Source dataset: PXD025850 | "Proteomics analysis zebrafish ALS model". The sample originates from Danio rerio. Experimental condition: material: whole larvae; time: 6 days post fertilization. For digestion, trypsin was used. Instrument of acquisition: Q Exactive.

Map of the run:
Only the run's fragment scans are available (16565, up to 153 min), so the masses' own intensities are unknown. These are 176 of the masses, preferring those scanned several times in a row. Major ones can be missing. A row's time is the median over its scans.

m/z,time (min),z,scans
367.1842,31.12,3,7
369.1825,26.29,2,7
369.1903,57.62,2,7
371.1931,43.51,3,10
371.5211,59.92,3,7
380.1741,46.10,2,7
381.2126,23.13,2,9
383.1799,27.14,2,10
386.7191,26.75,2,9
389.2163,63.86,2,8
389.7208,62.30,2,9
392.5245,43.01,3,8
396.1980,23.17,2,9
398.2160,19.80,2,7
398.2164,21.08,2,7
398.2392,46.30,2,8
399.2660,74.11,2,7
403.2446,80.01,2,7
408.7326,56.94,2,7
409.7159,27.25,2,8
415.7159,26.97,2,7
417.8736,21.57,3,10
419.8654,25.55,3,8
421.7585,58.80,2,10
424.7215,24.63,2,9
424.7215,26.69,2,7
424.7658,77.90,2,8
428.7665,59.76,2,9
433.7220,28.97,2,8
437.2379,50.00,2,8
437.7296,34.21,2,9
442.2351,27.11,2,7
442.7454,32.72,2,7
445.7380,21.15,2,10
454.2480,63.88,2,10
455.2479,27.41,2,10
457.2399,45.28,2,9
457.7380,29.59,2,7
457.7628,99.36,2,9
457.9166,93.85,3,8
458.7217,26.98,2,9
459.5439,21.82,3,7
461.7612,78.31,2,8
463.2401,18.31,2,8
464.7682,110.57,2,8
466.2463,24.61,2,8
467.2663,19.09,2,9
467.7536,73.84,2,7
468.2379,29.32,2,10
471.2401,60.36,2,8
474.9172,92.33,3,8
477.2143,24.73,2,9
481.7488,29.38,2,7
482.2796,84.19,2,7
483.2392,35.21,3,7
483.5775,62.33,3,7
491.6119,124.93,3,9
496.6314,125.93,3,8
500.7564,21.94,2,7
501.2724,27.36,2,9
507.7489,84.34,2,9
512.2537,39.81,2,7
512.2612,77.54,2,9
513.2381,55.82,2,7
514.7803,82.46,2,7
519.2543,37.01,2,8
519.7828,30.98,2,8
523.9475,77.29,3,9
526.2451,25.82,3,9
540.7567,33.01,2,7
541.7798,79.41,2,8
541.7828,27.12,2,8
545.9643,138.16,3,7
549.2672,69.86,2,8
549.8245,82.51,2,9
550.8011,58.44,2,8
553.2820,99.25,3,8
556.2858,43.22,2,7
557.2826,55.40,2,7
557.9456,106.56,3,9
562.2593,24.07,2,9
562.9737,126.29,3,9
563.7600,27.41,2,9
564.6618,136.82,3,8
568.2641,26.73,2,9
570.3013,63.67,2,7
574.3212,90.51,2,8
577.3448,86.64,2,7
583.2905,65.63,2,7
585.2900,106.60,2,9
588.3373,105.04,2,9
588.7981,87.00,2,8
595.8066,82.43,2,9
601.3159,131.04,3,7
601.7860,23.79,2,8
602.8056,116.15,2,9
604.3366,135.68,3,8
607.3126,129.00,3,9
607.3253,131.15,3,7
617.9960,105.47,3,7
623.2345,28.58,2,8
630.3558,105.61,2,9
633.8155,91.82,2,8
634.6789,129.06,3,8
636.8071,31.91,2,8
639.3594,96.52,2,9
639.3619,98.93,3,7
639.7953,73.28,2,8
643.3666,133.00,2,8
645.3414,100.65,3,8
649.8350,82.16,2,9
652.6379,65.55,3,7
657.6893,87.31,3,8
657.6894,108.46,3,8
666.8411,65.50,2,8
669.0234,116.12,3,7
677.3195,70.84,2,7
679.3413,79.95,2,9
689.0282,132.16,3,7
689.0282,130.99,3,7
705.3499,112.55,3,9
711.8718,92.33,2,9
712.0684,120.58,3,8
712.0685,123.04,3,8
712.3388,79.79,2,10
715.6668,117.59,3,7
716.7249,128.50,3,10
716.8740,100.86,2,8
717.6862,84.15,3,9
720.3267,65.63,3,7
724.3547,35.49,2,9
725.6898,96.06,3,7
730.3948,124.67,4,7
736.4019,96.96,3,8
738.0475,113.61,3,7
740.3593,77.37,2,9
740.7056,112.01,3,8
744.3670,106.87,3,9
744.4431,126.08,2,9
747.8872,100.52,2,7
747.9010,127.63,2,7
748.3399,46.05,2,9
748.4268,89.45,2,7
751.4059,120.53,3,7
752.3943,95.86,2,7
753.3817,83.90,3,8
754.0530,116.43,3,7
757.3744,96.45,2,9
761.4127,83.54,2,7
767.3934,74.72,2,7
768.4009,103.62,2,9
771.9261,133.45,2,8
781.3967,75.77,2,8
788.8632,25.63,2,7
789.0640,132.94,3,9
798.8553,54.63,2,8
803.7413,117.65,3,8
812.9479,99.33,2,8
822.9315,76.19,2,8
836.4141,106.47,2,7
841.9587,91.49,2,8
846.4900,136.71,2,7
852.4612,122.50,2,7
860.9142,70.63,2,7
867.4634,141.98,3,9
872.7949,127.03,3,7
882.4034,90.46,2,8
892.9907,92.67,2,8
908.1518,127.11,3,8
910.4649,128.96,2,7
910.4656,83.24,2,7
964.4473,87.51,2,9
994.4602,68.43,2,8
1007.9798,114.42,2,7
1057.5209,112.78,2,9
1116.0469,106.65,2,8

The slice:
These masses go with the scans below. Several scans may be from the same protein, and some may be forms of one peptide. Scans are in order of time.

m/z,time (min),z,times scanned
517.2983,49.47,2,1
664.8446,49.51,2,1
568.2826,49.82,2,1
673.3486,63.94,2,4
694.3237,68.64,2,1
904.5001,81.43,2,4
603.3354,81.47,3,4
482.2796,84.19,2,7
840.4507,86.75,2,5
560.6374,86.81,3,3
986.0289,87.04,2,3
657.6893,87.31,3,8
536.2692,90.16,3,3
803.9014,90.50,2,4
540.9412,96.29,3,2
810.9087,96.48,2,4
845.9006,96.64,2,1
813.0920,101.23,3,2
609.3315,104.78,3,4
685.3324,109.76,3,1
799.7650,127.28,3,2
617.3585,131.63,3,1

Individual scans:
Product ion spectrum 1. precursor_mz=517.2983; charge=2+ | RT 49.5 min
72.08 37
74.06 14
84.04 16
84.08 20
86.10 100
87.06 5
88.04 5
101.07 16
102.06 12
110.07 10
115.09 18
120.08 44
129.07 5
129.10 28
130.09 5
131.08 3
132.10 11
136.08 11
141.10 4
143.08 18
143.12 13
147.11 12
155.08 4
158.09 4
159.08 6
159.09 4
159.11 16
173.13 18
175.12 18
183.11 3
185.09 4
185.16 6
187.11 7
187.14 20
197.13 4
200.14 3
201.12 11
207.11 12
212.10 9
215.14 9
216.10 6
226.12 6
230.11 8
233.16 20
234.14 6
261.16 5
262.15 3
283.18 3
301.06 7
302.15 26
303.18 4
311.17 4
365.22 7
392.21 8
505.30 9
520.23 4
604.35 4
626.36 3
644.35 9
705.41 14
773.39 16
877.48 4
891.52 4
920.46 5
Best match: AASVTVIGTSK
Conf.: 0.99
Source protein: Apoptosis inducing factor mitochondria associated 4 isoform X1 (aifm4, A0A8M2B3X2)
Fragment annotation:
72.08 37 imm V
74.06 14 imm T
84.04 16 none
84.08 20 imm K-NH3
86.10 100 imm L/I
87.06 5 none
88.04 5 none
101.07 16 none
102.06 12 none
110.07 10 none
115.09 18 a2
120.08 44 none
129.07 5 none
129.10 28 y1-H2O
130.09 5 y1-NH3
131.08 3 none
132.10 11 none
136.08 11 none
141.10 4 none
143.08 18 b2
143.12 13 none
147.11 12 y1
155.08 4 none
158.09 4 none
159.08 6 none
159.09 4 none
159.11 16 none
173.13 18 none
175.12 18 none
183.11 3 none
185.09 4 none
185.16 6 none
187.11 7 none
187.14 20 none
197.13 4 none
200.14 3 none
201.12 11 none
207.11 12 none
212.10 9 b3-H2O
215.14 9 none
216.10 6 none
226.12 6 none
230.11 8 b3
233.16 20 none
234.14 6 y2
261.16 5 none
262.15 3 none
283.18 3 none
301.06 7 none
302.15 26 none
303.18 4 none
311.17 4 b4-H2O
365.22 7 none
392.21 8 y4
505.30 9 y5
520.23 4 none
604.35 4 none
626.36 3 none
644.35 9 none
705.41 14 y7
773.39 16 none
877.48 4 none
891.52 4 none
920.46 5 none

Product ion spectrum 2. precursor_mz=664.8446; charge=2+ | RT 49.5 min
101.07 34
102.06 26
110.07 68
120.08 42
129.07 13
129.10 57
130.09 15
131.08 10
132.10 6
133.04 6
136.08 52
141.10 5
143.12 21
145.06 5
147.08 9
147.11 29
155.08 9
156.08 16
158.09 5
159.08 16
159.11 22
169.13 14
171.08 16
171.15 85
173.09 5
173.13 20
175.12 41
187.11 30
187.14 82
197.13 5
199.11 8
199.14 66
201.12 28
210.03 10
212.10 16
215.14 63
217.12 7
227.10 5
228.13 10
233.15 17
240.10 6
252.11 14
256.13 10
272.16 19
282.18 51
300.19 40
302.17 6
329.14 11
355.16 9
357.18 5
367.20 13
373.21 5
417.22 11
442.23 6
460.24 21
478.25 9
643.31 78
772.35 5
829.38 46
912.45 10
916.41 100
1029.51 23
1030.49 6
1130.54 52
Best match: VVTISGEPEQNR
Conf.: 0.99
Source protein: NOVA alternative-splicing regulator 2 (nova2, F1R4G7)
Fragment annotation:
101.07 34 imm Q
102.06 26 imm E
110.07 68 none
120.08 42 none
129.07 13 none
129.10 57 none
130.09 15 none
131.08 10 none
132.10 6 none
133.04 6 none
136.08 52 none
141.10 5 none
143.12 21 none
145.06 5 none
147.08 9 none
147.11 29 none
155.08 9 none
156.08 16 none
158.09 5 y1-NH3
159.08 16 none
159.11 22 none
169.13 14 none
171.08 16 none
171.15 85 a2
173.09 5 none
173.13 20 none
175.12 41 y1
187.11 30 none
187.14 82 none
197.13 5 none
199.11 8 none
199.14 66 b2
201.12 28 none
210.03 10 none
212.10 16 none
215.14 63 none
217.12 7 none
227.10 5 none
228.13 10 none
233.15 17 none
240.10 6 none
252.11 14 none
256.13 10 none
272.16 19 none
282.18 51 b3-H2O
300.19 40 b3
302.17 6 int(TIS)
329.14 11 none
355.16 9 int(PEQ)
357.18 5 none
367.20 13 none
373.21 5 none
417.22 11 y3
442.23 6 none
460.24 21 none
478.25 9 none
643.31 78 y5
772.35 5 y6
829.38 46 y7
912.45 10 none
916.41 100 y8
1029.51 23 none
1030.49 6 none
1130.54 52 y10

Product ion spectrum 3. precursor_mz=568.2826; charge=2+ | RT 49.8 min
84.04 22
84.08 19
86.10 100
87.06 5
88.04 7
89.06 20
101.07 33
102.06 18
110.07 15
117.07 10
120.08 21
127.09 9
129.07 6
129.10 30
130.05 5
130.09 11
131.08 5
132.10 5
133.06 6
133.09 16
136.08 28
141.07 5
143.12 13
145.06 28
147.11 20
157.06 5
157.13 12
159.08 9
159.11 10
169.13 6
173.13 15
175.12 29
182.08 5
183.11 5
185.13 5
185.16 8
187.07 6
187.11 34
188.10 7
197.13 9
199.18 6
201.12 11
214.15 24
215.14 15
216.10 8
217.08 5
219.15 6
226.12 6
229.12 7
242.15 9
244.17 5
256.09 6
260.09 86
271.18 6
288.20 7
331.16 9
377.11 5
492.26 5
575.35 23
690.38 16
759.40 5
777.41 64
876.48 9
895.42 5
Best match: SGDVSDSTVLR
Conf.: 0.99
Source protein: FAS-associated factor 1 (faf1, B0UXY9)
Fragment annotation:
84.04 22 none
84.08 19 none
86.10 100 imm L/I
87.06 5 none
88.04 7 imm D
89.06 20 none
101.07 33 none
102.06 18 none
110.07 15 none
117.07 10 a2
120.08 21 none
127.09 9 none
129.07 6 none
129.10 30 none
130.05 5 none
130.09 11 none
131.08 5 none
132.10 5 none
133.06 6 none
133.09 16 none
136.08 28 none
141.07 5 none
143.12 13 none
145.06 28 b2
147.11 20 none
157.06 5 none
157.13 12 none
159.08 9 none
159.11 10 none
169.13 6 none
173.13 15 none
175.12 29 y1
182.08 5 none
183.11 5 none
185.13 5 none
185.16 8 none
187.07 6 none
187.11 34 none
188.10 7 none
197.13 9 none
199.18 6 none
201.12 11 none
214.15 24 none
215.14 15 none
216.10 8 none
217.08 5 none
219.15 6 none
226.12 6 none
229.12 7 none
242.15 9 none
244.17 5 none
256.09 6 none
260.09 86 b3
271.18 6 y2-NH3
288.20 7 y2
331.16 9 none
377.11 5 none
492.26 5 none
575.35 23 y5
690.38 16 y6
759.40 5 y7-H2O
777.41 64 y7
876.48 9 y8
895.42 5 none

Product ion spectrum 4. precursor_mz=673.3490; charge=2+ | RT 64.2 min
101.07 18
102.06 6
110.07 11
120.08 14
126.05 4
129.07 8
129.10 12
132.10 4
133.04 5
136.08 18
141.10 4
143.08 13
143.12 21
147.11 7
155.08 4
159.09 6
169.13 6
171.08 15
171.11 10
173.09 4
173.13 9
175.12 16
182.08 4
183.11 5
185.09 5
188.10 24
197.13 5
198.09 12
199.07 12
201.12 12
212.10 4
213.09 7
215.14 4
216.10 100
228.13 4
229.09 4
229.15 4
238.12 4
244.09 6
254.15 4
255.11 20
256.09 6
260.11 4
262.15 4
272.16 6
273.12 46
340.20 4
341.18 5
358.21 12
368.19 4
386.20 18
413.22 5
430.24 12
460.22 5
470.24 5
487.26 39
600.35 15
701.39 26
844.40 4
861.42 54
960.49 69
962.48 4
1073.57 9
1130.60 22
Best match: NTGIVC(cam)TLGPASR
Conf.: 0.99
Source protein: Pyruvate kinase (pkmb, A0A8M2BA79)
Fragment annotation:
101.07 18 none
102.06 6 none
110.07 11 none
120.08 14 none
126.05 4 none
129.07 8 none
129.10 12 none
132.10 4 none
133.04 5 imm C(cam)
136.08 18 none
141.10 4 none
143.08 13 none
143.12 21 int(GI-CO)
147.11 7 none
155.08 4 int(GP)
159.09 6 none
169.13 6 none
171.08 15 none
171.11 10 int(GI)
173.09 4 none
173.13 9 none
175.12 16 y1
182.08 4 none
183.11 5 none
185.09 5 none
188.10 24 a2
197.13 5 int(TL-H2O)
198.09 12 b2-H2O
199.07 12 b2-NH3
201.12 12 none
212.10 4 none
213.09 7 none
215.14 4 int(TL)
216.10 100 b2
228.13 4 none
229.09 4 none
229.15 4 none
238.12 4 none
244.09 6 none
254.15 4 int(TGI-H2O)
255.11 20 b3-H2O
256.09 6 b3-NH3
260.11 4 int(VC(cam))
262.15 4 y2
272.16 6 int(TGI)
273.12 46 b3
340.20 4 none
341.18 5 none
358.21 12 a4
368.19 4 b4-H2O
386.20 18 b4
413.22 5 y4-NH3
430.24 12 y4
460.22 5 none
470.24 5 y5-NH3
487.26 39 y5
600.35 15 y6
701.39 26 y7
844.40 4 y8-NH3
861.42 54 y8
960.49 69 y9
962.48 4 none
1073.57 9 y10
1130.60 22 y11

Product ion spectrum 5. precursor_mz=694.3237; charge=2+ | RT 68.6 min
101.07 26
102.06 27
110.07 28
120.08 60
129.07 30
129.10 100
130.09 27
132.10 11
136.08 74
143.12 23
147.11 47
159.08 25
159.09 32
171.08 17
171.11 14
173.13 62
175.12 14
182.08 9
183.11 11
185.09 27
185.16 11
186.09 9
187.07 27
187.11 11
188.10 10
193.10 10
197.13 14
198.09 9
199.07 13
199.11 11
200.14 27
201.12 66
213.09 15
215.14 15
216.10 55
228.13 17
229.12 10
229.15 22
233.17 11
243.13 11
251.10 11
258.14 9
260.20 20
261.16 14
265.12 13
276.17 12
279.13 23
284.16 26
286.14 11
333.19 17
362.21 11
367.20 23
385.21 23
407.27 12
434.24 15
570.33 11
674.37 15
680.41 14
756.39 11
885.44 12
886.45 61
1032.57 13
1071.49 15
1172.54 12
Best match: TNTGEEGEYFLK
Conf.: 0.99
Source protein: NOVA alternative-splicing regulator 2 (nova2, F1R4G7)
Fragment annotation:
101.07 26 none
102.06 27 imm E
110.07 28 none
120.08 60 imm F
129.07 30 none
129.10 100 y1-H2O
130.09 27 y1-NH3
132.10 11 none
136.08 74 imm Y
143.12 23 none
147.11 47 y1
159.08 25 none
159.09 32 none
171.08 17 none
171.11 14 none
173.13 62 none
175.12 14 none
182.08 9 none
183.11 11 none
185.09 27 none
185.16 11 none
186.09 9 none
187.07 27 none
187.11 11 none
188.10 10 a2
193.10 10 none
197.13 14 none
198.09 9 b2-H2O
199.07 13 b2-NH3
199.11 11 none
200.14 27 none
201.12 66 none
213.09 15 none
215.14 15 none
216.10 55 b2
228.13 17 none
229.12 10 none
229.15 22 none
233.17 11 none
243.13 11 none
251.10 11 none
258.14 9 none
260.20 20 y2
261.16 14 none
265.12 13 none
276.17 12 none
279.13 23 none
284.16 26 none
286.14 11 none
333.19 17 none
362.21 11 none
367.20 23 none
385.21 23 none
407.27 12 y3
434.24 15 none
570.33 11 y4
674.37 15 none
680.41 14 none
756.39 11 y6
885.44 12 y7
886.45 61 none
1032.57 13 none
1071.49 15 y9
1172.54 12 y10

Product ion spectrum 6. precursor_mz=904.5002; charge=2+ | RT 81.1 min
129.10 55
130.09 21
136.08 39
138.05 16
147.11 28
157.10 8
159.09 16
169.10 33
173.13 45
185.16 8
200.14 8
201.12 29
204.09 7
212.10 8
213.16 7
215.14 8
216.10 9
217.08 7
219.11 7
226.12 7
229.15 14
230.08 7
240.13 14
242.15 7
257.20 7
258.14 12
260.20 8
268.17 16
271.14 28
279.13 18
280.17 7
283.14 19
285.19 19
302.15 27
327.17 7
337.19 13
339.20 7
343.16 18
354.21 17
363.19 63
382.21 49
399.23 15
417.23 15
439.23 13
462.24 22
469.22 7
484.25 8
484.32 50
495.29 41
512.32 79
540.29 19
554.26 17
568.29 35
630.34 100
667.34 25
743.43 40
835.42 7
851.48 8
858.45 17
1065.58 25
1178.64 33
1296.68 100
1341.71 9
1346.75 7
Best match: KGVNLPGANVDLPAVSEK
Conf.: 0.99
Source protein: Pyruvate kinase (pkmb, A0A8M2BA79)
Fragment annotation:
129.10 55 y1-H2O
130.09 21 y1-NH3
136.08 39 none
138.05 16 none
147.11 28 y1
157.10 8 int(GV)
159.09 16 none
169.10 33 b2-NH3
173.13 45 none
185.16 8 none
200.14 8 none
201.12 29 none
204.09 7 none
212.10 8 none
213.16 7 none
215.14 8 none
216.10 9 none
217.08 7 int(SE)
219.11 7 none
226.12 7 int(PGA)
229.15 14 none
230.08 7 none
240.13 14 none
242.15 7 none
257.20 7 a3
258.14 12 y2-H2O
260.20 8 none
268.17 16 b3-NH3
271.14 28 int(GVN)
279.13 18 none
280.17 7 none
283.14 19 none
285.19 19 b3
302.15 27 none
327.17 7 none
337.19 13 none
339.20 7 int(LPGA)
343.16 18 none
354.21 17 none
363.19 63 y3
382.21 49 b4-NH3
399.23 15 b4
417.23 15 b9-H2O++
439.23 13 int(PGANV)
462.24 22 none
469.22 7 none
484.25 8 none
484.32 50 a5
495.29 41 b5-NH3
512.32 79 b5
540.29 19 none
554.26 17 int(PGANVD)
568.29 35 none
630.34 100 y6
667.34 25 none
743.43 40 y7
835.42 7 none
851.48 8 b9
858.45 17 y8
1065.58 25 b11
1178.64 33 b12
1296.68 100 y13
1341.71 9 none
1346.75 7 b14

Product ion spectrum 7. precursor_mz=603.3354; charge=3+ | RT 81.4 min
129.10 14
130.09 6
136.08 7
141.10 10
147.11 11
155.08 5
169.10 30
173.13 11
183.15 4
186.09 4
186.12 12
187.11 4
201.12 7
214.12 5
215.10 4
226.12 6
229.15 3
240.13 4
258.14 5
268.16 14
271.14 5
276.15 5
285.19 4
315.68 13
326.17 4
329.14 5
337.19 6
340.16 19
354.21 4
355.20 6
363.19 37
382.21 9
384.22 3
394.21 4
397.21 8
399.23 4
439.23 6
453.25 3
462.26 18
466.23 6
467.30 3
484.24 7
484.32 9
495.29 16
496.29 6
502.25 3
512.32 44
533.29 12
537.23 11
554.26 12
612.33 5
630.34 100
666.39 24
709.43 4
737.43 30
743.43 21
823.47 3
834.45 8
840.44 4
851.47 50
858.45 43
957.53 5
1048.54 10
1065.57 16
The same neutral mass as scan 6, in a different charge state and at about the same time. The peaks in common include that scan's b5, b9, b11, y1, y3, y6, y7 and y8.
Best match: KGVNLPGANVDLPAVSEK
Conf.: 0.99
Source protein: Pyruvate kinase (pkmb, A0A8M2BA79)
Fragment annotation:
129.10 14 y1-H2O
130.09 6 y1-NH3
136.08 7 none
141.10 10 none
147.11 11 y1
155.08 5 int(PG)
169.10 30 b2-NH3
173.13 11 none
183.15 4 none
186.09 4 int(AN)
186.12 12 b2
187.11 4 int(VS)
201.12 7 none
214.12 5 int(VN)
215.10 4 int(VD)
226.12 6 int(PGA)
229.15 3 none
240.13 4 none
258.14 5 y2-H2O
268.16 14 b3-NH3
271.14 5 int(GVN)
276.15 5 y2
285.19 4 b3
315.68 13 y6++
326.17 4 int(DLP)
329.14 5 int(NVD)
337.19 6 none
340.16 19 int(PGAN)
354.21 4 none
355.20 6 int(PAVS)
363.19 37 y3
382.21 9 b4-NH3
384.22 3 int(GVNL)
394.21 4 none
397.21 8 int(DLPA)
399.23 4 b4
439.23 6 int(PGANV)
453.25 3 none
462.26 18 y4
466.23 6 none
467.30 3 none
484.24 7 int(PAVSE)
484.32 9 a5
495.29 16 b5-NH3
496.29 6 none
502.25 3 none
512.32 44 b5
533.29 12 y5
537.23 11 none
554.26 12 int(PGANVD)
612.33 5 y6-H2O
630.34 100 y6
666.39 24 b7
709.43 4 a8
737.43 30 b8
743.43 21 y7
823.47 3 a9
834.45 8 b9-NH3
840.44 4 y17++
851.47 50 b9
858.45 43 y8
957.53 5 y9
1048.54 10 b11-NH3
1065.57 16 b11

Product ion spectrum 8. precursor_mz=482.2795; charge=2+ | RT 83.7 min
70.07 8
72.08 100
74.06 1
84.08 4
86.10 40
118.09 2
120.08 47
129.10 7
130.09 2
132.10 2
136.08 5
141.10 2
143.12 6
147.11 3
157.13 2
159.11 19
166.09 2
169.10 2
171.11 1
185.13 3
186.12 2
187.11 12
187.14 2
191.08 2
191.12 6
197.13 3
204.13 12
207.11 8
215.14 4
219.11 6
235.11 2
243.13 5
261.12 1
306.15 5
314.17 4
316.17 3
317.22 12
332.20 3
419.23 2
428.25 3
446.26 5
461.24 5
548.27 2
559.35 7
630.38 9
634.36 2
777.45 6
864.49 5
Best match: VSFALEIGK
Conf.: 0.99
Source protein: Pyruvate kinase (pkmb, A0A8M2BA79)
Fragment annotation:
70.07 8 none
72.08 100 imm V
74.06 1 none
84.08 4 imm K-NH3
86.10 40 imm L/I
118.09 2 none
120.08 47 imm F
129.10 7 y1-H2O
130.09 2 y1-NH3
132.10 2 none
136.08 5 none
141.10 2 none
143.12 6 int(IG-CO)
147.11 3 y1
157.13 2 int(AL-CO)
159.11 19 a2
166.09 2 none
169.10 2 b2-H2O
171.11 1 int(IG)
185.13 3 int(AL)
186.12 2 y2-H2O
187.11 12 b2
187.14 2 none
191.08 2 none
191.12 6 int(FA-CO)
197.13 3 none
204.13 12 y2
207.11 8 int(SF-CO)
215.14 4 int(LE-CO)
219.11 6 int(FA)
235.11 2 int(SF)
243.13 5 int(LE)
261.12 1 none
306.15 5 int(SFA)
314.17 4 int(ALE)
316.17 3 b3-H2O
317.22 12 y3
332.20 3 int(FAL)
419.23 2 int(SFAL)
428.25 3 y4-H2O
446.26 5 y4
461.24 5 int(FALE)
548.27 2 none
559.35 7 y5
630.38 9 y6
634.36 2 none
777.45 6 y7
864.49 5 y8

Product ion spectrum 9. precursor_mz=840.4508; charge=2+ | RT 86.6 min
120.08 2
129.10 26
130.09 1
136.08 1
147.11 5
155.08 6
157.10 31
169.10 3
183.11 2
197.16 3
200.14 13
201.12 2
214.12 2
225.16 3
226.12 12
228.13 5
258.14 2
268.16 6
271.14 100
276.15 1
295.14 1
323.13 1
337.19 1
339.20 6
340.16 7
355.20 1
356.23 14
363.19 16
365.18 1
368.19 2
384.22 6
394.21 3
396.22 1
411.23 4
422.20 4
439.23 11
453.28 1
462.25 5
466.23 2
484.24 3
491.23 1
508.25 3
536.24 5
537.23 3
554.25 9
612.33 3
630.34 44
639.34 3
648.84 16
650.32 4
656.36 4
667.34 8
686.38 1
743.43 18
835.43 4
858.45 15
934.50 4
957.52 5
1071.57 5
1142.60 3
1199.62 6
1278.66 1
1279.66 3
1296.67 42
Relative to scan 7, this peptide measures about 128.10 Da lighter. Shared peaks include that scan's y1, y2, y3, y4, y6, y7, y8 and y9. Moved by the same mass: that scan's b3 to 157.10 (b2 here), b4 to 271.14 (b3 here), b5 to 384.22 (b4 here).
Best match: GVNLPGANVDLPAVSEK
Conf.: 0.99
Source protein: Pyruvate kinase (pkmb, A0A8M2BA79)
Fragment annotation:
120.08 2 none
129.10 26 a2
130.09 1 y1-NH3
136.08 1 none
147.11 5 y1
155.08 6 int(PG)
157.10 31 b2
169.10 3 int(PA)
183.11 2 none
197.16 3 none
200.14 13 int(NL-CO)
201.12 2 none
214.12 2 int(VN)
225.16 3 none
226.12 12 int(PGA)
228.13 5 int(NL)
258.14 2 y2-H2O
268.16 6 int(LPG)
271.14 100 b3
276.15 1 y2
295.14 1 none
323.13 1 none
337.19 1 none
339.20 6 int(LPGA)
340.16 7 int(PGAN)
355.20 1 int(PAVS)
356.23 14 a4
363.19 16 y3
365.18 1 none
368.19 2 none
384.22 6 b4
394.21 3 none
396.22 1 none
411.23 4 none
422.20 4 none
439.23 11 int(PGANV)
453.28 1 none
462.25 5 y4
466.23 2 none
484.24 3 int(PAVSE)
491.23 1 none
508.25 3 none
536.24 5 none
537.23 3 none
554.25 9 int(PGANVD)
612.33 3 y6-H2O
630.34 44 y6
639.34 3 none
648.84 16 y13++
650.32 4 none
656.36 4 none
667.34 8 none
686.38 1 none
743.43 18 y7
835.43 4 none
858.45 15 y8
934.50 4 none
957.52 5 y9
1071.57 5 y10
1142.60 3 y11
1199.62 6 y12
1278.66 1 y13-H2O
1279.66 3 y13-NH3
1296.67 42 y13

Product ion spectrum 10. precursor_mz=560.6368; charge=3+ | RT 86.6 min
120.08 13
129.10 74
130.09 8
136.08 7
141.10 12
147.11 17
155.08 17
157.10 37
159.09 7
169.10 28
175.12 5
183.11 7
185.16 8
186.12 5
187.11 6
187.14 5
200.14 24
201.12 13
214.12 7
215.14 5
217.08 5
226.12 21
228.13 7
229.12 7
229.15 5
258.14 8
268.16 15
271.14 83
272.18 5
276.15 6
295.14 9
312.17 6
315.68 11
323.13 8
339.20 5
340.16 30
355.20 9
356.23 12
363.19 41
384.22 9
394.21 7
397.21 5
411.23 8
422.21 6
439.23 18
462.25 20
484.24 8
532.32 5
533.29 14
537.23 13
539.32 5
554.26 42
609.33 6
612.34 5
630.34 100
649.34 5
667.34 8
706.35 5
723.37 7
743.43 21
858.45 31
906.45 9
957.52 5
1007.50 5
The same neutral mass as scan 9, in a different charge state and at about the same time. The peaks in common include that scan's y1, y2, y3, y4, y6, y7, y8 and y9.
Best match: GVNLPGANVDLPAVSEK
Conf.: 0.99
Source protein: Pyruvate kinase (pkmb, A0A8M2BA79)
Fragment annotation:
120.08 13 none
129.10 74 a2
130.09 8 y1-NH3
136.08 7 none
141.10 12 int(PA-CO)
147.11 17 y1
155.08 17 int(PG)
157.10 37 b2
159.09 7 none
169.10 28 int(PA)
175.12 5 none
183.11 7 none
185.16 8 none
186.12 5 int(VN-CO)
187.11 6 int(VS)
187.14 5 none
200.14 24 int(NL-CO)
201.12 13 int(DL-CO)
214.12 7 int(VN)
215.14 5 none
217.08 5 int(SE)
226.12 21 int(PGA)
228.13 7 int(NL)
229.12 7 int(DL)
229.15 5 none
258.14 8 y2-H2O
268.16 15 int(LPG)
271.14 83 b3
272.18 5 none
276.15 6 y2
295.14 9 none
312.17 6 none
315.68 11 y6++
323.13 8 none
339.20 5 int(LPGA)
340.16 30 int(PGAN)
355.20 9 int(PAVS)
356.23 12 a4
363.19 41 y3
384.22 9 b4
394.21 7 none
397.21 5 int(DLPA)
411.23 8 none
422.21 6 none
439.23 18 int(PGANV)
462.25 20 y4
484.24 8 int(PAVSE)
532.32 5 none
533.29 14 y5
537.23 13 none
539.32 5 none
554.26 42 int(PGANVD)
609.33 6 b7
612.34 5 y6-H2O
630.34 100 y6
649.34 5 none
667.34 8 none
706.35 5 b8-NH3
723.37 7 b8
743.43 21 y7
858.45 31 y8
906.45 9 none
957.52 5 y9
1007.50 5 none

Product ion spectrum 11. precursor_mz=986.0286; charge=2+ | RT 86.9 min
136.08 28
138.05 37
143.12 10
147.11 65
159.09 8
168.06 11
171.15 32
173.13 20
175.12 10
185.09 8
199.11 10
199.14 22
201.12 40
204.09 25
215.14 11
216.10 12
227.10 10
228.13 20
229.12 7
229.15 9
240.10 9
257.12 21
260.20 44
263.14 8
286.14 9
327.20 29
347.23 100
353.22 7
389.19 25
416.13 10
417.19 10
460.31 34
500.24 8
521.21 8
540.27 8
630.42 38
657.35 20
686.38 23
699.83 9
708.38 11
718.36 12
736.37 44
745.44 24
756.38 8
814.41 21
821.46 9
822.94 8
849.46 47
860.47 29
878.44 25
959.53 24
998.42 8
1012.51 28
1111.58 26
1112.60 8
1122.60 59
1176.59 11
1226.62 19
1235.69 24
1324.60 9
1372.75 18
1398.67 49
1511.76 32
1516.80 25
Best match: VVQQGSHIYVDDGLISLK
Conf.: 0.99
Source protein: Pyruvate kinase (pkmb, A0A8M2BA79)
Fragment annotation:
136.08 28 imm Y
138.05 37 none
143.12 10 none
147.11 65 y1
159.09 8 none
168.06 11 none
171.15 32 a2
173.13 20 int(IS-CO)
175.12 10 none
185.09 8 none
199.11 10 none
199.14 22 b2
201.12 40 int(IS)
204.09 25 none
215.14 11 none
216.10 12 none
227.10 10 none
228.13 20 int(VQ)
229.12 7 none
229.15 9 none
240.10 9 none
257.12 21 int(QQ)
260.20 44 y2
263.14 8 int(YV)
286.14 9 int(DGL)
327.20 29 b3
347.23 100 y3
353.22 7 none
389.19 25 none
416.13 10 none
417.19 10 none
460.31 34 y4
500.24 8 none
521.21 8 none
540.27 8 none
630.42 38 y6
657.35 20 none
686.38 23 none
699.83 9 b13++
708.38 11 a7
718.36 12 b7-H2O
736.37 44 b7
745.44 24 y7
756.38 8 b14++
814.41 21 y15-NH3++
821.46 9 a8
822.94 8 y15++
849.46 47 b8
860.47 29 y8
878.44 25 y16-NH3++
959.53 24 y9
998.42 8 none
1012.51 28 b9
1111.58 26 b10
1112.60 8 none
1122.60 59 y10
1176.59 11 none
1226.62 19 b11
1235.69 24 y11
1324.60 9 b12-NH3
1372.75 18 y12
1398.67 49 b13
1511.76 32 b14
1516.80 25 y14

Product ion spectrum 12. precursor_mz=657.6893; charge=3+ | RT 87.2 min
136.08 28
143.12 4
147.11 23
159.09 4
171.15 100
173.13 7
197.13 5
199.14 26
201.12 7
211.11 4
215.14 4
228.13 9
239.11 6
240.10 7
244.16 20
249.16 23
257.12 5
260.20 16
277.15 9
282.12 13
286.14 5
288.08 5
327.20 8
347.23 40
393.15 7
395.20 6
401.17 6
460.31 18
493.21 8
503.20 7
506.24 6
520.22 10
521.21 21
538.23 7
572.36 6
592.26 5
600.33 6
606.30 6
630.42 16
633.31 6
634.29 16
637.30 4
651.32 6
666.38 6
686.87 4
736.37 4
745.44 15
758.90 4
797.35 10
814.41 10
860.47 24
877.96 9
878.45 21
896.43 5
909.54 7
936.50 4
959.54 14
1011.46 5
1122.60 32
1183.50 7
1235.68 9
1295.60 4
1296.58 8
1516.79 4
The same neutral mass as scan 11, at another charge and at about the same time. The peaks in common include scan 11's y4, y6, y7, y8, y9, y10, y11 and y14.
Best match: VVQQGSHIYVDDGLISLK
Conf.: 0.99
Source protein: Pyruvate kinase (pkmb, A0A8M2BA79)
Fragment annotation:
136.08 28 imm Y
143.12 4 none
147.11 23 y1
159.09 4 none
171.15 100 a2
173.13 7 int(IS-CO)
197.13 5 none
199.14 26 b2
201.12 7 int(IS)
211.11 4 none
215.14 4 none
228.13 9 int(VQ)
239.11 6 none
240.10 7 none
244.16 20 none
249.16 23 int(IY-CO)
257.12 5 int(QQ)
260.20 16 y2
277.15 9 int(IY)
282.12 13 int(GSH)
286.14 5 int(DGL)
288.08 5 int(DDG)
327.20 8 b3
347.23 40 y3
393.15 7 none
395.20 6 int(GSHI)
401.17 6 int(DDGL)
460.31 18 y4
493.21 8 none
503.20 7 none
506.24 6 none
520.22 10 none
521.21 21 none
538.23 7 none
572.36 6 none
592.26 5 none
600.33 6 none
606.30 6 none
630.42 16 y6
633.31 6 none
634.29 16 none
637.30 4 none
651.32 6 none
666.38 6 none
686.87 4 y12++
736.37 4 b7
745.44 15 y7
758.90 4 y14++
797.35 10 none
814.41 10 y15-NH3++
860.47 24 y8
877.96 9 y16-H2O++
878.45 21 y16-NH3++
896.43 5 none
909.54 7 none
936.50 4 y17++
959.54 14 y9
1011.46 5 none
1122.60 32 y10
1183.50 7 none
1235.68 9 y11
1295.60 4 none
1296.58 8 none
1516.79 4 y14

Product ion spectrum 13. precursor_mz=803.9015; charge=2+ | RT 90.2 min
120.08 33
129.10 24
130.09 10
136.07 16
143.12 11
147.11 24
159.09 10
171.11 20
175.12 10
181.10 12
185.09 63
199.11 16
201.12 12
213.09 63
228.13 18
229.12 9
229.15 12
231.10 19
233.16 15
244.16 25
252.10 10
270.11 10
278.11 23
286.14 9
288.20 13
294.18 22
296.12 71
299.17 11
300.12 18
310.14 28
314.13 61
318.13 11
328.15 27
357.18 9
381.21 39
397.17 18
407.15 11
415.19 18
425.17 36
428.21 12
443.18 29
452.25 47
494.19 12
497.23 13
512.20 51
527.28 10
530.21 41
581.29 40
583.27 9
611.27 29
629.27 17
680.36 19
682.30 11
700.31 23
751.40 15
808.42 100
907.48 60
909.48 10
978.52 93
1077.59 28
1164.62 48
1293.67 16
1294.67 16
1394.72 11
Best match: DPTESVAVGAVEASFK
Conf.: 0.99
Source protein: Pyruvate kinase (pkmb, A0A8M2BA79)
Fragment annotation:
120.08 33 imm F
129.10 24 y1-H2O
130.09 10 y1-NH3
136.07 16 none
143.12 11 int(VA-CO)
147.11 24 y1
159.09 10 none
171.11 20 int(VA)
175.12 10 none
181.10 12 int(PT-H2O)
185.09 63 a2
199.11 16 int(PT)
201.12 12 int(VE-CO)
213.09 63 b2
228.13 18 int(AVG)
229.12 9 int(VE)
229.15 12 none
231.10 19 int(TE)
233.16 15 none
244.16 25 none
252.10 10 none
270.11 10 none
278.11 23 none
286.14 9 a3
288.20 13 none
294.18 22 y2
296.12 71 b3-H2O
299.17 11 int(AVGA)
300.12 18 int(TES-H2O)
310.14 28 int(PTE-H2O)
314.13 61 b3
318.13 11 int(TES)
328.15 27 int(PTE)
357.18 9 int(GAVE)
381.21 39 y3
397.17 18 none
407.15 11 none
415.19 18 none
425.17 36 b4-H2O
428.21 12 none
443.18 29 b4
452.25 47 y4
494.19 12 none
497.23 13 none
512.20 51 b5-H2O
527.28 10 none
530.21 41 b5
581.29 40 y5
583.27 9 none
611.27 29 b6-H2O
629.27 17 b6
680.36 19 y6
682.30 11 b7-H2O
700.31 23 b7
751.40 15 y7
808.42 100 y8
907.48 60 y9
909.48 10 none
978.52 93 y10
1077.59 28 y11
1164.62 48 y12
1293.67 16 y13
1294.67 16 y13 M+1
1394.72 11 y14

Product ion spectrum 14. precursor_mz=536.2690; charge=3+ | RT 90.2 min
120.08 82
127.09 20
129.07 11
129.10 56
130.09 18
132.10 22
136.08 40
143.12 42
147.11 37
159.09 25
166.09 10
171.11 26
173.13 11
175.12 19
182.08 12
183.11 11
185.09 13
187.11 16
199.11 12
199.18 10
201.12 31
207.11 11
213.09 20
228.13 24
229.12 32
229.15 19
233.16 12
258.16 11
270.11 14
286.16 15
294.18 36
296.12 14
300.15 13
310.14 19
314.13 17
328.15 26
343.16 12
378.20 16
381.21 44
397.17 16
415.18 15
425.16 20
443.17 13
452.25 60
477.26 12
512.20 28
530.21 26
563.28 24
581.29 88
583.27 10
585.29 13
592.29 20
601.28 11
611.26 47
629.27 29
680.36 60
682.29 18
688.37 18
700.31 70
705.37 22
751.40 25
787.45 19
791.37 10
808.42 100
The same neutral mass as scan 13, at another charge and at about the same time. The peaks in common include scan 13's y1, y2, y3, y4, y5, y6, y7 and y8.
Best match: DPTESVAVGAVEASFK
Conf.: 0.99
Source protein: Pyruvate kinase (pkmb, A0A8M2BA79)
Fragment annotation:
120.08 82 imm F
127.09 20 none
129.07 11 int(GA)
129.10 56 y1-H2O
130.09 18 y1-NH3
132.10 22 none
136.08 40 none
143.12 42 int(VA-CO)
147.11 37 y1
159.09 25 none
166.09 10 none
171.11 26 int(VA)
173.13 11 none
175.12 19 none
182.08 12 none
183.11 11 none
185.09 13 a2
187.11 16 int(SV)
199.11 12 int(PT)
199.18 10 none
201.12 31 int(VE-CO)
207.11 11 none
213.09 20 b2
228.13 24 int(AVG)
229.12 32 int(VE)
229.15 19 none
233.16 12 none
258.16 11 none
270.11 14 none
286.16 15 none
294.18 36 y2
296.12 14 b3-H2O
300.15 13 int(AVE)
310.14 19 int(PTE-H2O)
314.13 17 b3
328.15 26 int(PTE)
343.16 12 none
378.20 16 none
381.21 44 y3
397.17 16 none
415.18 15 a4
425.16 20 b4-H2O
443.17 13 b4
452.25 60 y4
477.26 12 none
512.20 28 b5-H2O
530.21 26 b5
563.28 24 y5-H2O
581.29 88 y5
583.27 10 none
585.29 13 int(PTESVA)
592.29 20 none
601.28 11 a6
611.26 47 b6-H2O
629.27 29 b6
680.36 60 y6
682.29 18 b7-H2O
688.37 18 none
700.31 70 b7
705.37 22 none
751.40 25 y7
787.45 19 none
791.37 10 none
808.42 100 y8

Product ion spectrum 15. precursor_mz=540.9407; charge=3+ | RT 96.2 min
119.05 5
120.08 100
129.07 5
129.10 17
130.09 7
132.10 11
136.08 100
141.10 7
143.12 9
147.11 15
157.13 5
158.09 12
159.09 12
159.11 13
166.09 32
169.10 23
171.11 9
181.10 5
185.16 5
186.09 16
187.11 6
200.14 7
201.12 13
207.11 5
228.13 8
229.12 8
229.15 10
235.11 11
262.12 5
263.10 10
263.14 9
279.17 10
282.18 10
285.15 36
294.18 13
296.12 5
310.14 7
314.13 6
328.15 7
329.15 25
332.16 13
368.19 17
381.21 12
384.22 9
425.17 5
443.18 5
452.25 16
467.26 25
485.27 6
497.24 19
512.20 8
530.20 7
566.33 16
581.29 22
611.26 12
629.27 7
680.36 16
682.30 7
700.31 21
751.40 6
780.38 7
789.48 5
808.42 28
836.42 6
Best match: DPTESVAIGAVEASFK
Conf.: 0.99
Source protein: a variant or close relative of Pyruvate kinase (pkmb, A0A8M2BA79)
Fragment annotation:
119.05 5 none
120.08 100 imm F
129.07 5 none
129.10 17 y1-H2O
130.09 7 y1-NH3
132.10 11 none
136.08 100 none
141.10 7 none
143.12 9 none
147.11 15 y1
157.13 5 none
158.09 12 none
159.09 12 none
159.11 13 none
166.09 32 none
169.10 23 none
171.11 9 none
181.10 5 none
185.16 5 none
186.09 16 none
187.11 6 none
200.14 7 none
201.12 13 none
207.11 5 none
228.13 8 int(GAV)
229.12 8 none
229.15 10 none
235.11 11 none
262.12 5 none
263.10 10 none
263.14 9 none
279.17 10 none
282.18 10 none
285.15 36 none
294.18 13 y2
296.12 5 b3-H2O
310.14 7 int(PTE-H2O)
314.13 6 b3
328.15 7 int(PTE)
329.15 25 none
332.16 13 none
368.19 17 none
381.21 12 y3
384.22 9 none
425.17 5 b4-H2O
443.18 5 b4
452.25 16 y4
467.26 25 none
485.27 6 none
497.24 19 none
512.20 8 b5-H2O
530.20 7 b5
566.33 16 none
581.29 22 y5
611.26 12 b6-H2O
629.27 7 b6
680.36 16 y6
682.30 7 b7-H2O
700.31 21 b7
751.40 6 y7
780.38 7 none
789.48 5 none
808.42 28 y8
836.42 6 none

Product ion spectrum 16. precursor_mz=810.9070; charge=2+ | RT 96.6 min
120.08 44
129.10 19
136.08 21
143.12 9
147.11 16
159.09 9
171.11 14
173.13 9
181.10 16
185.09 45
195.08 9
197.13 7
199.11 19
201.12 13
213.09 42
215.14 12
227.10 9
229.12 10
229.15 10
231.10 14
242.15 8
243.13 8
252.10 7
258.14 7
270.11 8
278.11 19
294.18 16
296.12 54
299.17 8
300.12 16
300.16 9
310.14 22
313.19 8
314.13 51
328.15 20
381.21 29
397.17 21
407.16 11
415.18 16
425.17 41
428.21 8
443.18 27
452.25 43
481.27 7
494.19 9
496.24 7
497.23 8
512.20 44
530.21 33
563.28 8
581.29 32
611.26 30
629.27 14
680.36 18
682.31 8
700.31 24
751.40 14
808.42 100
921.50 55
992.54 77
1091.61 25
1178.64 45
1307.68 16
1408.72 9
Same neutral mass as scan 15, at another charge and at about the same time. Shared peaks include scan 15's y1, y2, y3, y4, y5, y6, y7 and y8.
Best match: DPTESVAIGAVEASFK
Conf.: 0.99
Source protein: a variant or close relative of Pyruvate kinase (pkmb, A0A8M2BA79)
Fragment annotation:
120.08 44 imm F
129.10 19 y1-H2O
136.08 21 none
143.12 9 int(VA-CO)
147.11 16 y1
159.09 9 none
171.11 14 int(VA)
173.13 9 none
181.10 16 int(PT-H2O)
185.09 45 a2
195.08 9 b2-H2O
197.13 7 none
199.11 19 int(PT)
201.12 13 int(VE-CO)
213.09 42 b2
215.14 12 none
227.10 9 none
229.12 10 int(VE)
229.15 10 none
231.10 14 int(TE)
242.15 8 int(AIG)
243.13 8 none
252.10 7 none
258.14 7 int(SVA)
270.11 8 none
278.11 19 none
294.18 16 y2
296.12 54 b3-H2O
299.17 8 none
300.12 16 none
300.16 9 int(AVE)
310.14 22 int(PTE-H2O)
313.19 8 int(AIGA)
314.13 51 b3
328.15 20 int(PTE)
381.21 29 y3
397.17 21 none
407.16 11 none
415.18 16 a4
425.17 41 b4-H2O
428.21 8 none
443.18 27 b4
452.25 43 y4
481.27 7 none
494.19 9 none
496.24 7 none
497.23 8 none
512.20 44 b5-H2O
530.21 33 b5
563.28 8 y5-H2O
581.29 32 y5
611.26 30 b6-H2O
629.27 14 b6
680.36 18 y6
682.31 8 b7-H2O
700.31 24 b7
751.40 14 y7
808.42 100 y8
921.50 55 y9
992.54 77 y10
1091.61 25 y11
1178.64 45 y12
1307.68 16 y13
1408.72 9 y14

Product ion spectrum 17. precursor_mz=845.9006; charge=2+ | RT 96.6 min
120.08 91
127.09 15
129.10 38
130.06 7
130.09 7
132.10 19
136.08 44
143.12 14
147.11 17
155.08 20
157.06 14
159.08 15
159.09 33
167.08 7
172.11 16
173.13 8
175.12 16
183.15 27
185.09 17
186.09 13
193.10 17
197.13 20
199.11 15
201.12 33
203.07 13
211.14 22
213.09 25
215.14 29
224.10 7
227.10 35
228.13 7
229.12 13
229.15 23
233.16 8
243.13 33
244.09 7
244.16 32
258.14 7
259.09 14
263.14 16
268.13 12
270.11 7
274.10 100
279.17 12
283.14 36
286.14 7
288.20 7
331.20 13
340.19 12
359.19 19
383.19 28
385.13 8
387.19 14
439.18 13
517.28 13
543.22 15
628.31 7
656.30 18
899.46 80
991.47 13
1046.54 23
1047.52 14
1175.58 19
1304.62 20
Best match: TGDIEEFPGLDC(cam)LPK
Conf.: 0.99
Source protein: Apoptosis inducing factor mitochondria associated 4 isoform X1 (aifm4, A0A8M2B3X2)
Fragment annotation:
120.08 91 imm F
127.09 15 none
129.10 38 y1-H2O
130.06 7 none
130.09 7 y1-NH3
132.10 19 none
136.08 44 none
143.12 14 none
147.11 17 y1
155.08 20 none
157.06 14 none
159.08 15 b2
159.09 33 none
167.08 7 none
172.11 16 none
173.13 8 none
175.12 16 none
183.15 27 none
185.09 17 none
186.09 13 none
193.10 17 none
197.13 20 none
199.11 15 none
201.12 33 none
203.07 13 none
211.14 22 none
213.09 25 none
215.14 29 none
224.10 7 none
227.10 35 none
228.13 7 none
229.12 13 none
229.15 23 none
233.16 8 none
243.13 33 none
244.09 7 none
244.16 32 y2
258.14 7 none
259.09 14 none
263.14 16 none
268.13 12 none
270.11 7 none
274.10 100 b3
279.17 12 none
283.14 36 none
286.14 7 int(GDI)
288.20 7 none
331.20 13 none
340.19 12 none
359.19 19 a4
383.19 28 int(PGLD)
385.13 8 none
387.19 14 b4
439.18 13 none
517.28 13 y4
543.22 15 int(PGLDC(cam))
628.31 7 none
656.30 18 int(PGLDC(cam)L)
899.46 80 y8
991.47 13 none
1046.54 23 y9
1047.52 14 none
1175.58 19 y10
1304.62 20 y11

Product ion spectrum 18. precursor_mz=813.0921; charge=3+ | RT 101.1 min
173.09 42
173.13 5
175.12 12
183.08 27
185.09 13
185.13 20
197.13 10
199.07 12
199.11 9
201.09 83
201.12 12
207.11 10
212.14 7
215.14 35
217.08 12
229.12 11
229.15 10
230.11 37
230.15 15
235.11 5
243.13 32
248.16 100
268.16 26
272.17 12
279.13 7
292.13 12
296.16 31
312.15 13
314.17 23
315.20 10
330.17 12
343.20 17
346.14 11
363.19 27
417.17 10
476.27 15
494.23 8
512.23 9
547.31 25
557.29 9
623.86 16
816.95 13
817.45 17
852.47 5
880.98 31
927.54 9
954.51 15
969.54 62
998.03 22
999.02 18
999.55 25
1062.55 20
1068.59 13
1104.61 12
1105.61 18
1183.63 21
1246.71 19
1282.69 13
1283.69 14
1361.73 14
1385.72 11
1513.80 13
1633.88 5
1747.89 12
Best match: EAIESFGAGTIDYRPVAIALDTK
Conf.: 0.99
Source protein: Pyruvate kinase (pkmb, A0A8M2BA79)
Fragment annotation:
173.09 42 a2
173.13 5 none
175.12 12 none
183.08 27 b2-H2O
185.09 13 none
185.13 20 int(AI)
197.13 10 int(PV)
199.07 12 int(ES-H2O)
199.11 9 none
201.09 83 b2
201.12 12 int(ID-CO)
207.11 10 int(SF-CO)
212.14 7 none
215.14 35 int(TI)
217.08 12 int(ES)
229.12 11 int(ID)
229.15 10 none
230.11 37 int(AGT)
230.15 15 y2-H2O
235.11 5 int(SF)
243.13 32 int(IE)
248.16 100 y2
268.16 26 int(PVA)
272.17 12 none
279.13 7 none
292.13 12 int(SFG)
296.16 31 b3-H2O
312.15 13 int(IES-H2O)
314.17 23 b3
315.20 10 none
330.17 12 int(IES)
343.20 17 int(AGTI)
346.14 11 none
363.19 27 y3
417.17 10 none
476.27 15 y4
494.23 8 none
512.23 9 b5-H2O
547.31 25 y5
557.29 9 none
623.86 16 y11++
816.95 13 y15++
817.45 17 y15++ M+1
852.47 5 y16++
880.98 31 y17++
927.54 9 y9
954.51 15 y18++
969.54 62 none
998.03 22 y19++
999.02 18 none
999.55 25 none
1062.55 20 y20++
1068.59 13 none
1104.61 12 none
1105.61 18 none
1183.63 21 none
1246.71 19 y11
1282.69 13 none
1283.69 14 none
1361.73 14 y12
1385.72 11 none
1513.80 13 none
1633.88 5 none
1747.89 12 none

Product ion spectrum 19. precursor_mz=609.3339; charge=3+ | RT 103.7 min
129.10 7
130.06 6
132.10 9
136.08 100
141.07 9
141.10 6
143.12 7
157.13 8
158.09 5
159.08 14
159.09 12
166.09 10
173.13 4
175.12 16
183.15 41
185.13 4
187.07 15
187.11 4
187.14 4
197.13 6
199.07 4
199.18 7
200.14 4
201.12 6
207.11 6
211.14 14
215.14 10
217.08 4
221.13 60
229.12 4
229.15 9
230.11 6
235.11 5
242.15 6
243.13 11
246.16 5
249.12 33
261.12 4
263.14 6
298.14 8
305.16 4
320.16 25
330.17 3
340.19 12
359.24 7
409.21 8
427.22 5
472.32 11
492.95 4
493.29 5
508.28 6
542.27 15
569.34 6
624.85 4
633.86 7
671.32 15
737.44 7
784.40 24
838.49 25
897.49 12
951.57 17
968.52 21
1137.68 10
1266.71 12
Best match: GEYPIESVLTQHLIAR
Conf.: 0.99
Source protein: Pyruvate kinase (pkmb, A0A8M2BA79)
Fragment annotation:
129.10 7 none
130.06 6 none
132.10 9 none
136.08 100 imm Y
141.07 9 none
141.10 6 none
143.12 7 none
157.13 8 none
158.09 5 y1-NH3
159.08 14 a2
159.09 12 none
166.09 10 none
173.13 4 none
175.12 16 y1
183.15 41 none
185.13 4 none
187.07 15 b2
187.11 4 none
187.14 4 none
197.13 6 none
199.07 4 none
199.18 7 none
200.14 4 none
201.12 6 none
207.11 6 none
211.14 14 none
215.14 10 none
217.08 4 none
221.13 60 none
229.12 4 none
229.15 9 none
230.11 6 none
235.11 5 none
242.15 6 none
243.13 11 none
246.16 5 y2
249.12 33 none
261.12 4 none
263.14 6 none
298.14 8 none
305.16 4 none
320.16 25 none
330.17 3 int(IES)
340.19 12 int(PIE)
359.24 7 y3
409.21 8 none
427.22 5 int(PIES)
472.32 11 y4
492.95 4 y13+++
493.29 5 y13+++ M+1
508.28 6 none
542.27 15 none
569.34 6 y10++
624.85 4 y11-H2O++
633.86 7 y11++
671.32 15 none
737.44 7 y6
784.40 24 none
838.49 25 y7
897.49 12 none
951.57 17 y8
968.52 21 none
1137.68 10 y10
1266.71 12 y11

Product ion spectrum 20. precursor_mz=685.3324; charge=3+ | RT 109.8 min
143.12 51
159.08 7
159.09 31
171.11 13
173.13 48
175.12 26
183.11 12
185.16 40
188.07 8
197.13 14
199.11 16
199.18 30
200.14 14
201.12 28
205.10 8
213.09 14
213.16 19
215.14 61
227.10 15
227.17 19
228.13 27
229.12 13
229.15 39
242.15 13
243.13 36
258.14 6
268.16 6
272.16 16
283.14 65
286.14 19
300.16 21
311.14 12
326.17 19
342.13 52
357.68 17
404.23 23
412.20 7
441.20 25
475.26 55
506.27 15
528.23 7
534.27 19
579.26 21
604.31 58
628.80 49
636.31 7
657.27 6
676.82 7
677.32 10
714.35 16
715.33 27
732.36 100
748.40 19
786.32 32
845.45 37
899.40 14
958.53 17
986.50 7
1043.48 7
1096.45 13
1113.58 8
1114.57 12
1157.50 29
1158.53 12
Best match: FYPEDVSEELIQEATQR
Conf.: 0.90
Source protein: Moesin a (msna, Q66I42)
Fragment annotation:
143.12 51 none
159.08 7 none
159.09 31 none
171.11 13 none
173.13 48 none
175.12 26 y1
183.11 12 none
185.16 40 none
188.07 8 none
197.13 14 none
199.11 16 none
199.18 30 none
200.14 14 none
201.12 28 none
205.10 8 none
213.09 14 none
213.16 19 none
215.14 61 none
227.10 15 none
227.17 19 none
228.13 27 none
229.12 13 none
229.15 39 none
242.15 13 none
243.13 36 none
258.14 6 none
268.16 6 none
272.16 16 none
283.14 65 a2
286.14 19 none
300.16 21 none
311.14 12 b2
326.17 19 none
342.13 52 int(PED)
357.68 17 y6-H2O++
404.23 23 y3
412.20 7 none
441.20 25 int(PEDV)
475.26 55 y4
506.27 15 none
528.23 7 int(PEDVS)
534.27 19 none
579.26 21 none
604.31 58 y5
628.80 49 none
636.31 7 y16+++
657.27 6 int(PEDVSE)
676.82 7 none
677.32 10 none
714.35 16 y6-H2O
715.33 27 y6-NH3
732.36 100 y6
748.40 19 none
786.32 32 none
845.45 37 y7
899.40 14 none
958.53 17 y8
986.50 7 none
1043.48 7 none
1096.45 13 b9
1113.58 8 none
1114.57 12 none
1157.50 29 none
1158.53 12 none

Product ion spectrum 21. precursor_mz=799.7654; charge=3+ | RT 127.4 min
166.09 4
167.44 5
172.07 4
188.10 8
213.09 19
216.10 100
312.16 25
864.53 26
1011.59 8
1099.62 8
Best match: TNIPDVFAAGDVVSFPLTLVGHK
Conf.: 0.60
Source protein: Apoptosis inducing factor mitochondria associated 4 isoform X1 (aifm4, A0A8M2B3X2), if the peptide is right
Fragment annotation:
166.09 4 none
167.44 5 none
172.07 4 none
188.10 8 a2
213.09 19 int(PD)
216.10 100 b2
312.16 25 b3-NH3
864.53 26 y8
1011.59 8 y9
1099.62 8 none

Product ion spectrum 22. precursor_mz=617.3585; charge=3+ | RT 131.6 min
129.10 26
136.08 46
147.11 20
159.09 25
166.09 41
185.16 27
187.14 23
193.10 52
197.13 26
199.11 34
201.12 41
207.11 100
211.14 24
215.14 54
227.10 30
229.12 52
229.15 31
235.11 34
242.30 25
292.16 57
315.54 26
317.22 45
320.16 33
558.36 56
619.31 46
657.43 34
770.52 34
Best match: EVVEIAVPENLVGAILGK
Conf.: 0.90
Source protein: a variant or close relative of NOVA alternative-splicing regulator 2 (nova2, F1R4G7)
Fragment annotation:
129.10 26 y1-H2O
136.08 46 none
147.11 20 y1
159.09 25 none
166.09 41 none
185.16 27 none
187.14 23 none
193.10 52 none
197.13 26 none
199.11 34 none
201.12 41 a2
207.11 100 none
211.14 24 none
215.14 54 none
227.10 30 none
229.12 52 b2
229.15 31 none
235.11 34 none
242.30 25 none
292.16 57 none
315.54 26 none
317.22 45 y3
320.16 33 none
558.36 56 y6
619.31 46 none
657.43 34 y7
770.52 34 y8

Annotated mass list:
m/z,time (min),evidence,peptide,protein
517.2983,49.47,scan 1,AASVTVIGTSK,aifm4
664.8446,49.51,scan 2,VVTISGEPEQNR,nova2
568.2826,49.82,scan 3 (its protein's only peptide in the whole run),SGDVSDSTVLR,faf1 (rests on one peptide)
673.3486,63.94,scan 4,NTGIVC(cam)TLGPASR,pkmb
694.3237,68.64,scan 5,TNTGEEGEYFLK,nova2
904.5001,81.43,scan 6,KGVNLPGANVDLPAVSEK,pkmb
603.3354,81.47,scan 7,KGVNLPGANVDLPAVSEK,pkmb
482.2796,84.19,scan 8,VSFALEIGK,pkmb
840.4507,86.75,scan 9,GVNLPGANVDLPAVSEK,pkmb
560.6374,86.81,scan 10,GVNLPGANVDLPAVSEK,pkmb
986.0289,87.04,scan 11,VVQQGSHIYVDDGLISLK,pkmb
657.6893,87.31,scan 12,VVQQGSHIYVDDGLISLK,pkmb
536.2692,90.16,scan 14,DPTESVAVGAVEASFK,pkmb
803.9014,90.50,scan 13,DPTESVAVGAVEASFK,pkmb
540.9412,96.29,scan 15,DPTESVAIGAVEASFK,a variant or close relative of pkmb
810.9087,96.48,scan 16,DPTESVAIGAVEASFK,a variant or close relative of pkmb
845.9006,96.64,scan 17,TGDIEEFPGLDC(cam)LPK,aifm4
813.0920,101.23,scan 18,EAIESFGAGTIDYRPVAIALDTK,pkmb
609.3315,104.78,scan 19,GEYPIESVLTQHLIAR,pkmb
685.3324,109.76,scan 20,FYPEDVSEELIQEATQR,msna
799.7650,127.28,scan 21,TNIPDVFAAGDVVSFPLTLVGHK (uncertain),"aifm4, if the peptide is right"
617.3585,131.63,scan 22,EVVEIAVPENLVGAILGK,a variant or close relative of nova2

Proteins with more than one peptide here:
- Scans 1 and 17: 2 peptides of Apoptosis inducing factor mitochondria associated 4 isoform X1 (aifm4, A0A8M2B3X2). These scans cover residues 80-94 and 289-299 of its 530 residues. Scan 21 may belong here too.
- Scans 2, 5 and 22: 3 peptides of NOVA alternative-splicing regulator 2 (nova2, F1R4G7) or of its close relatives.
- Scans 4, 6, 7, 8, 9, 10, 11, 12, 13, 14, 15, 16, 18 and 19: 9 peptides of Pyruvate kinase (pkmb, A0A8M2BA79) or of its close relatives.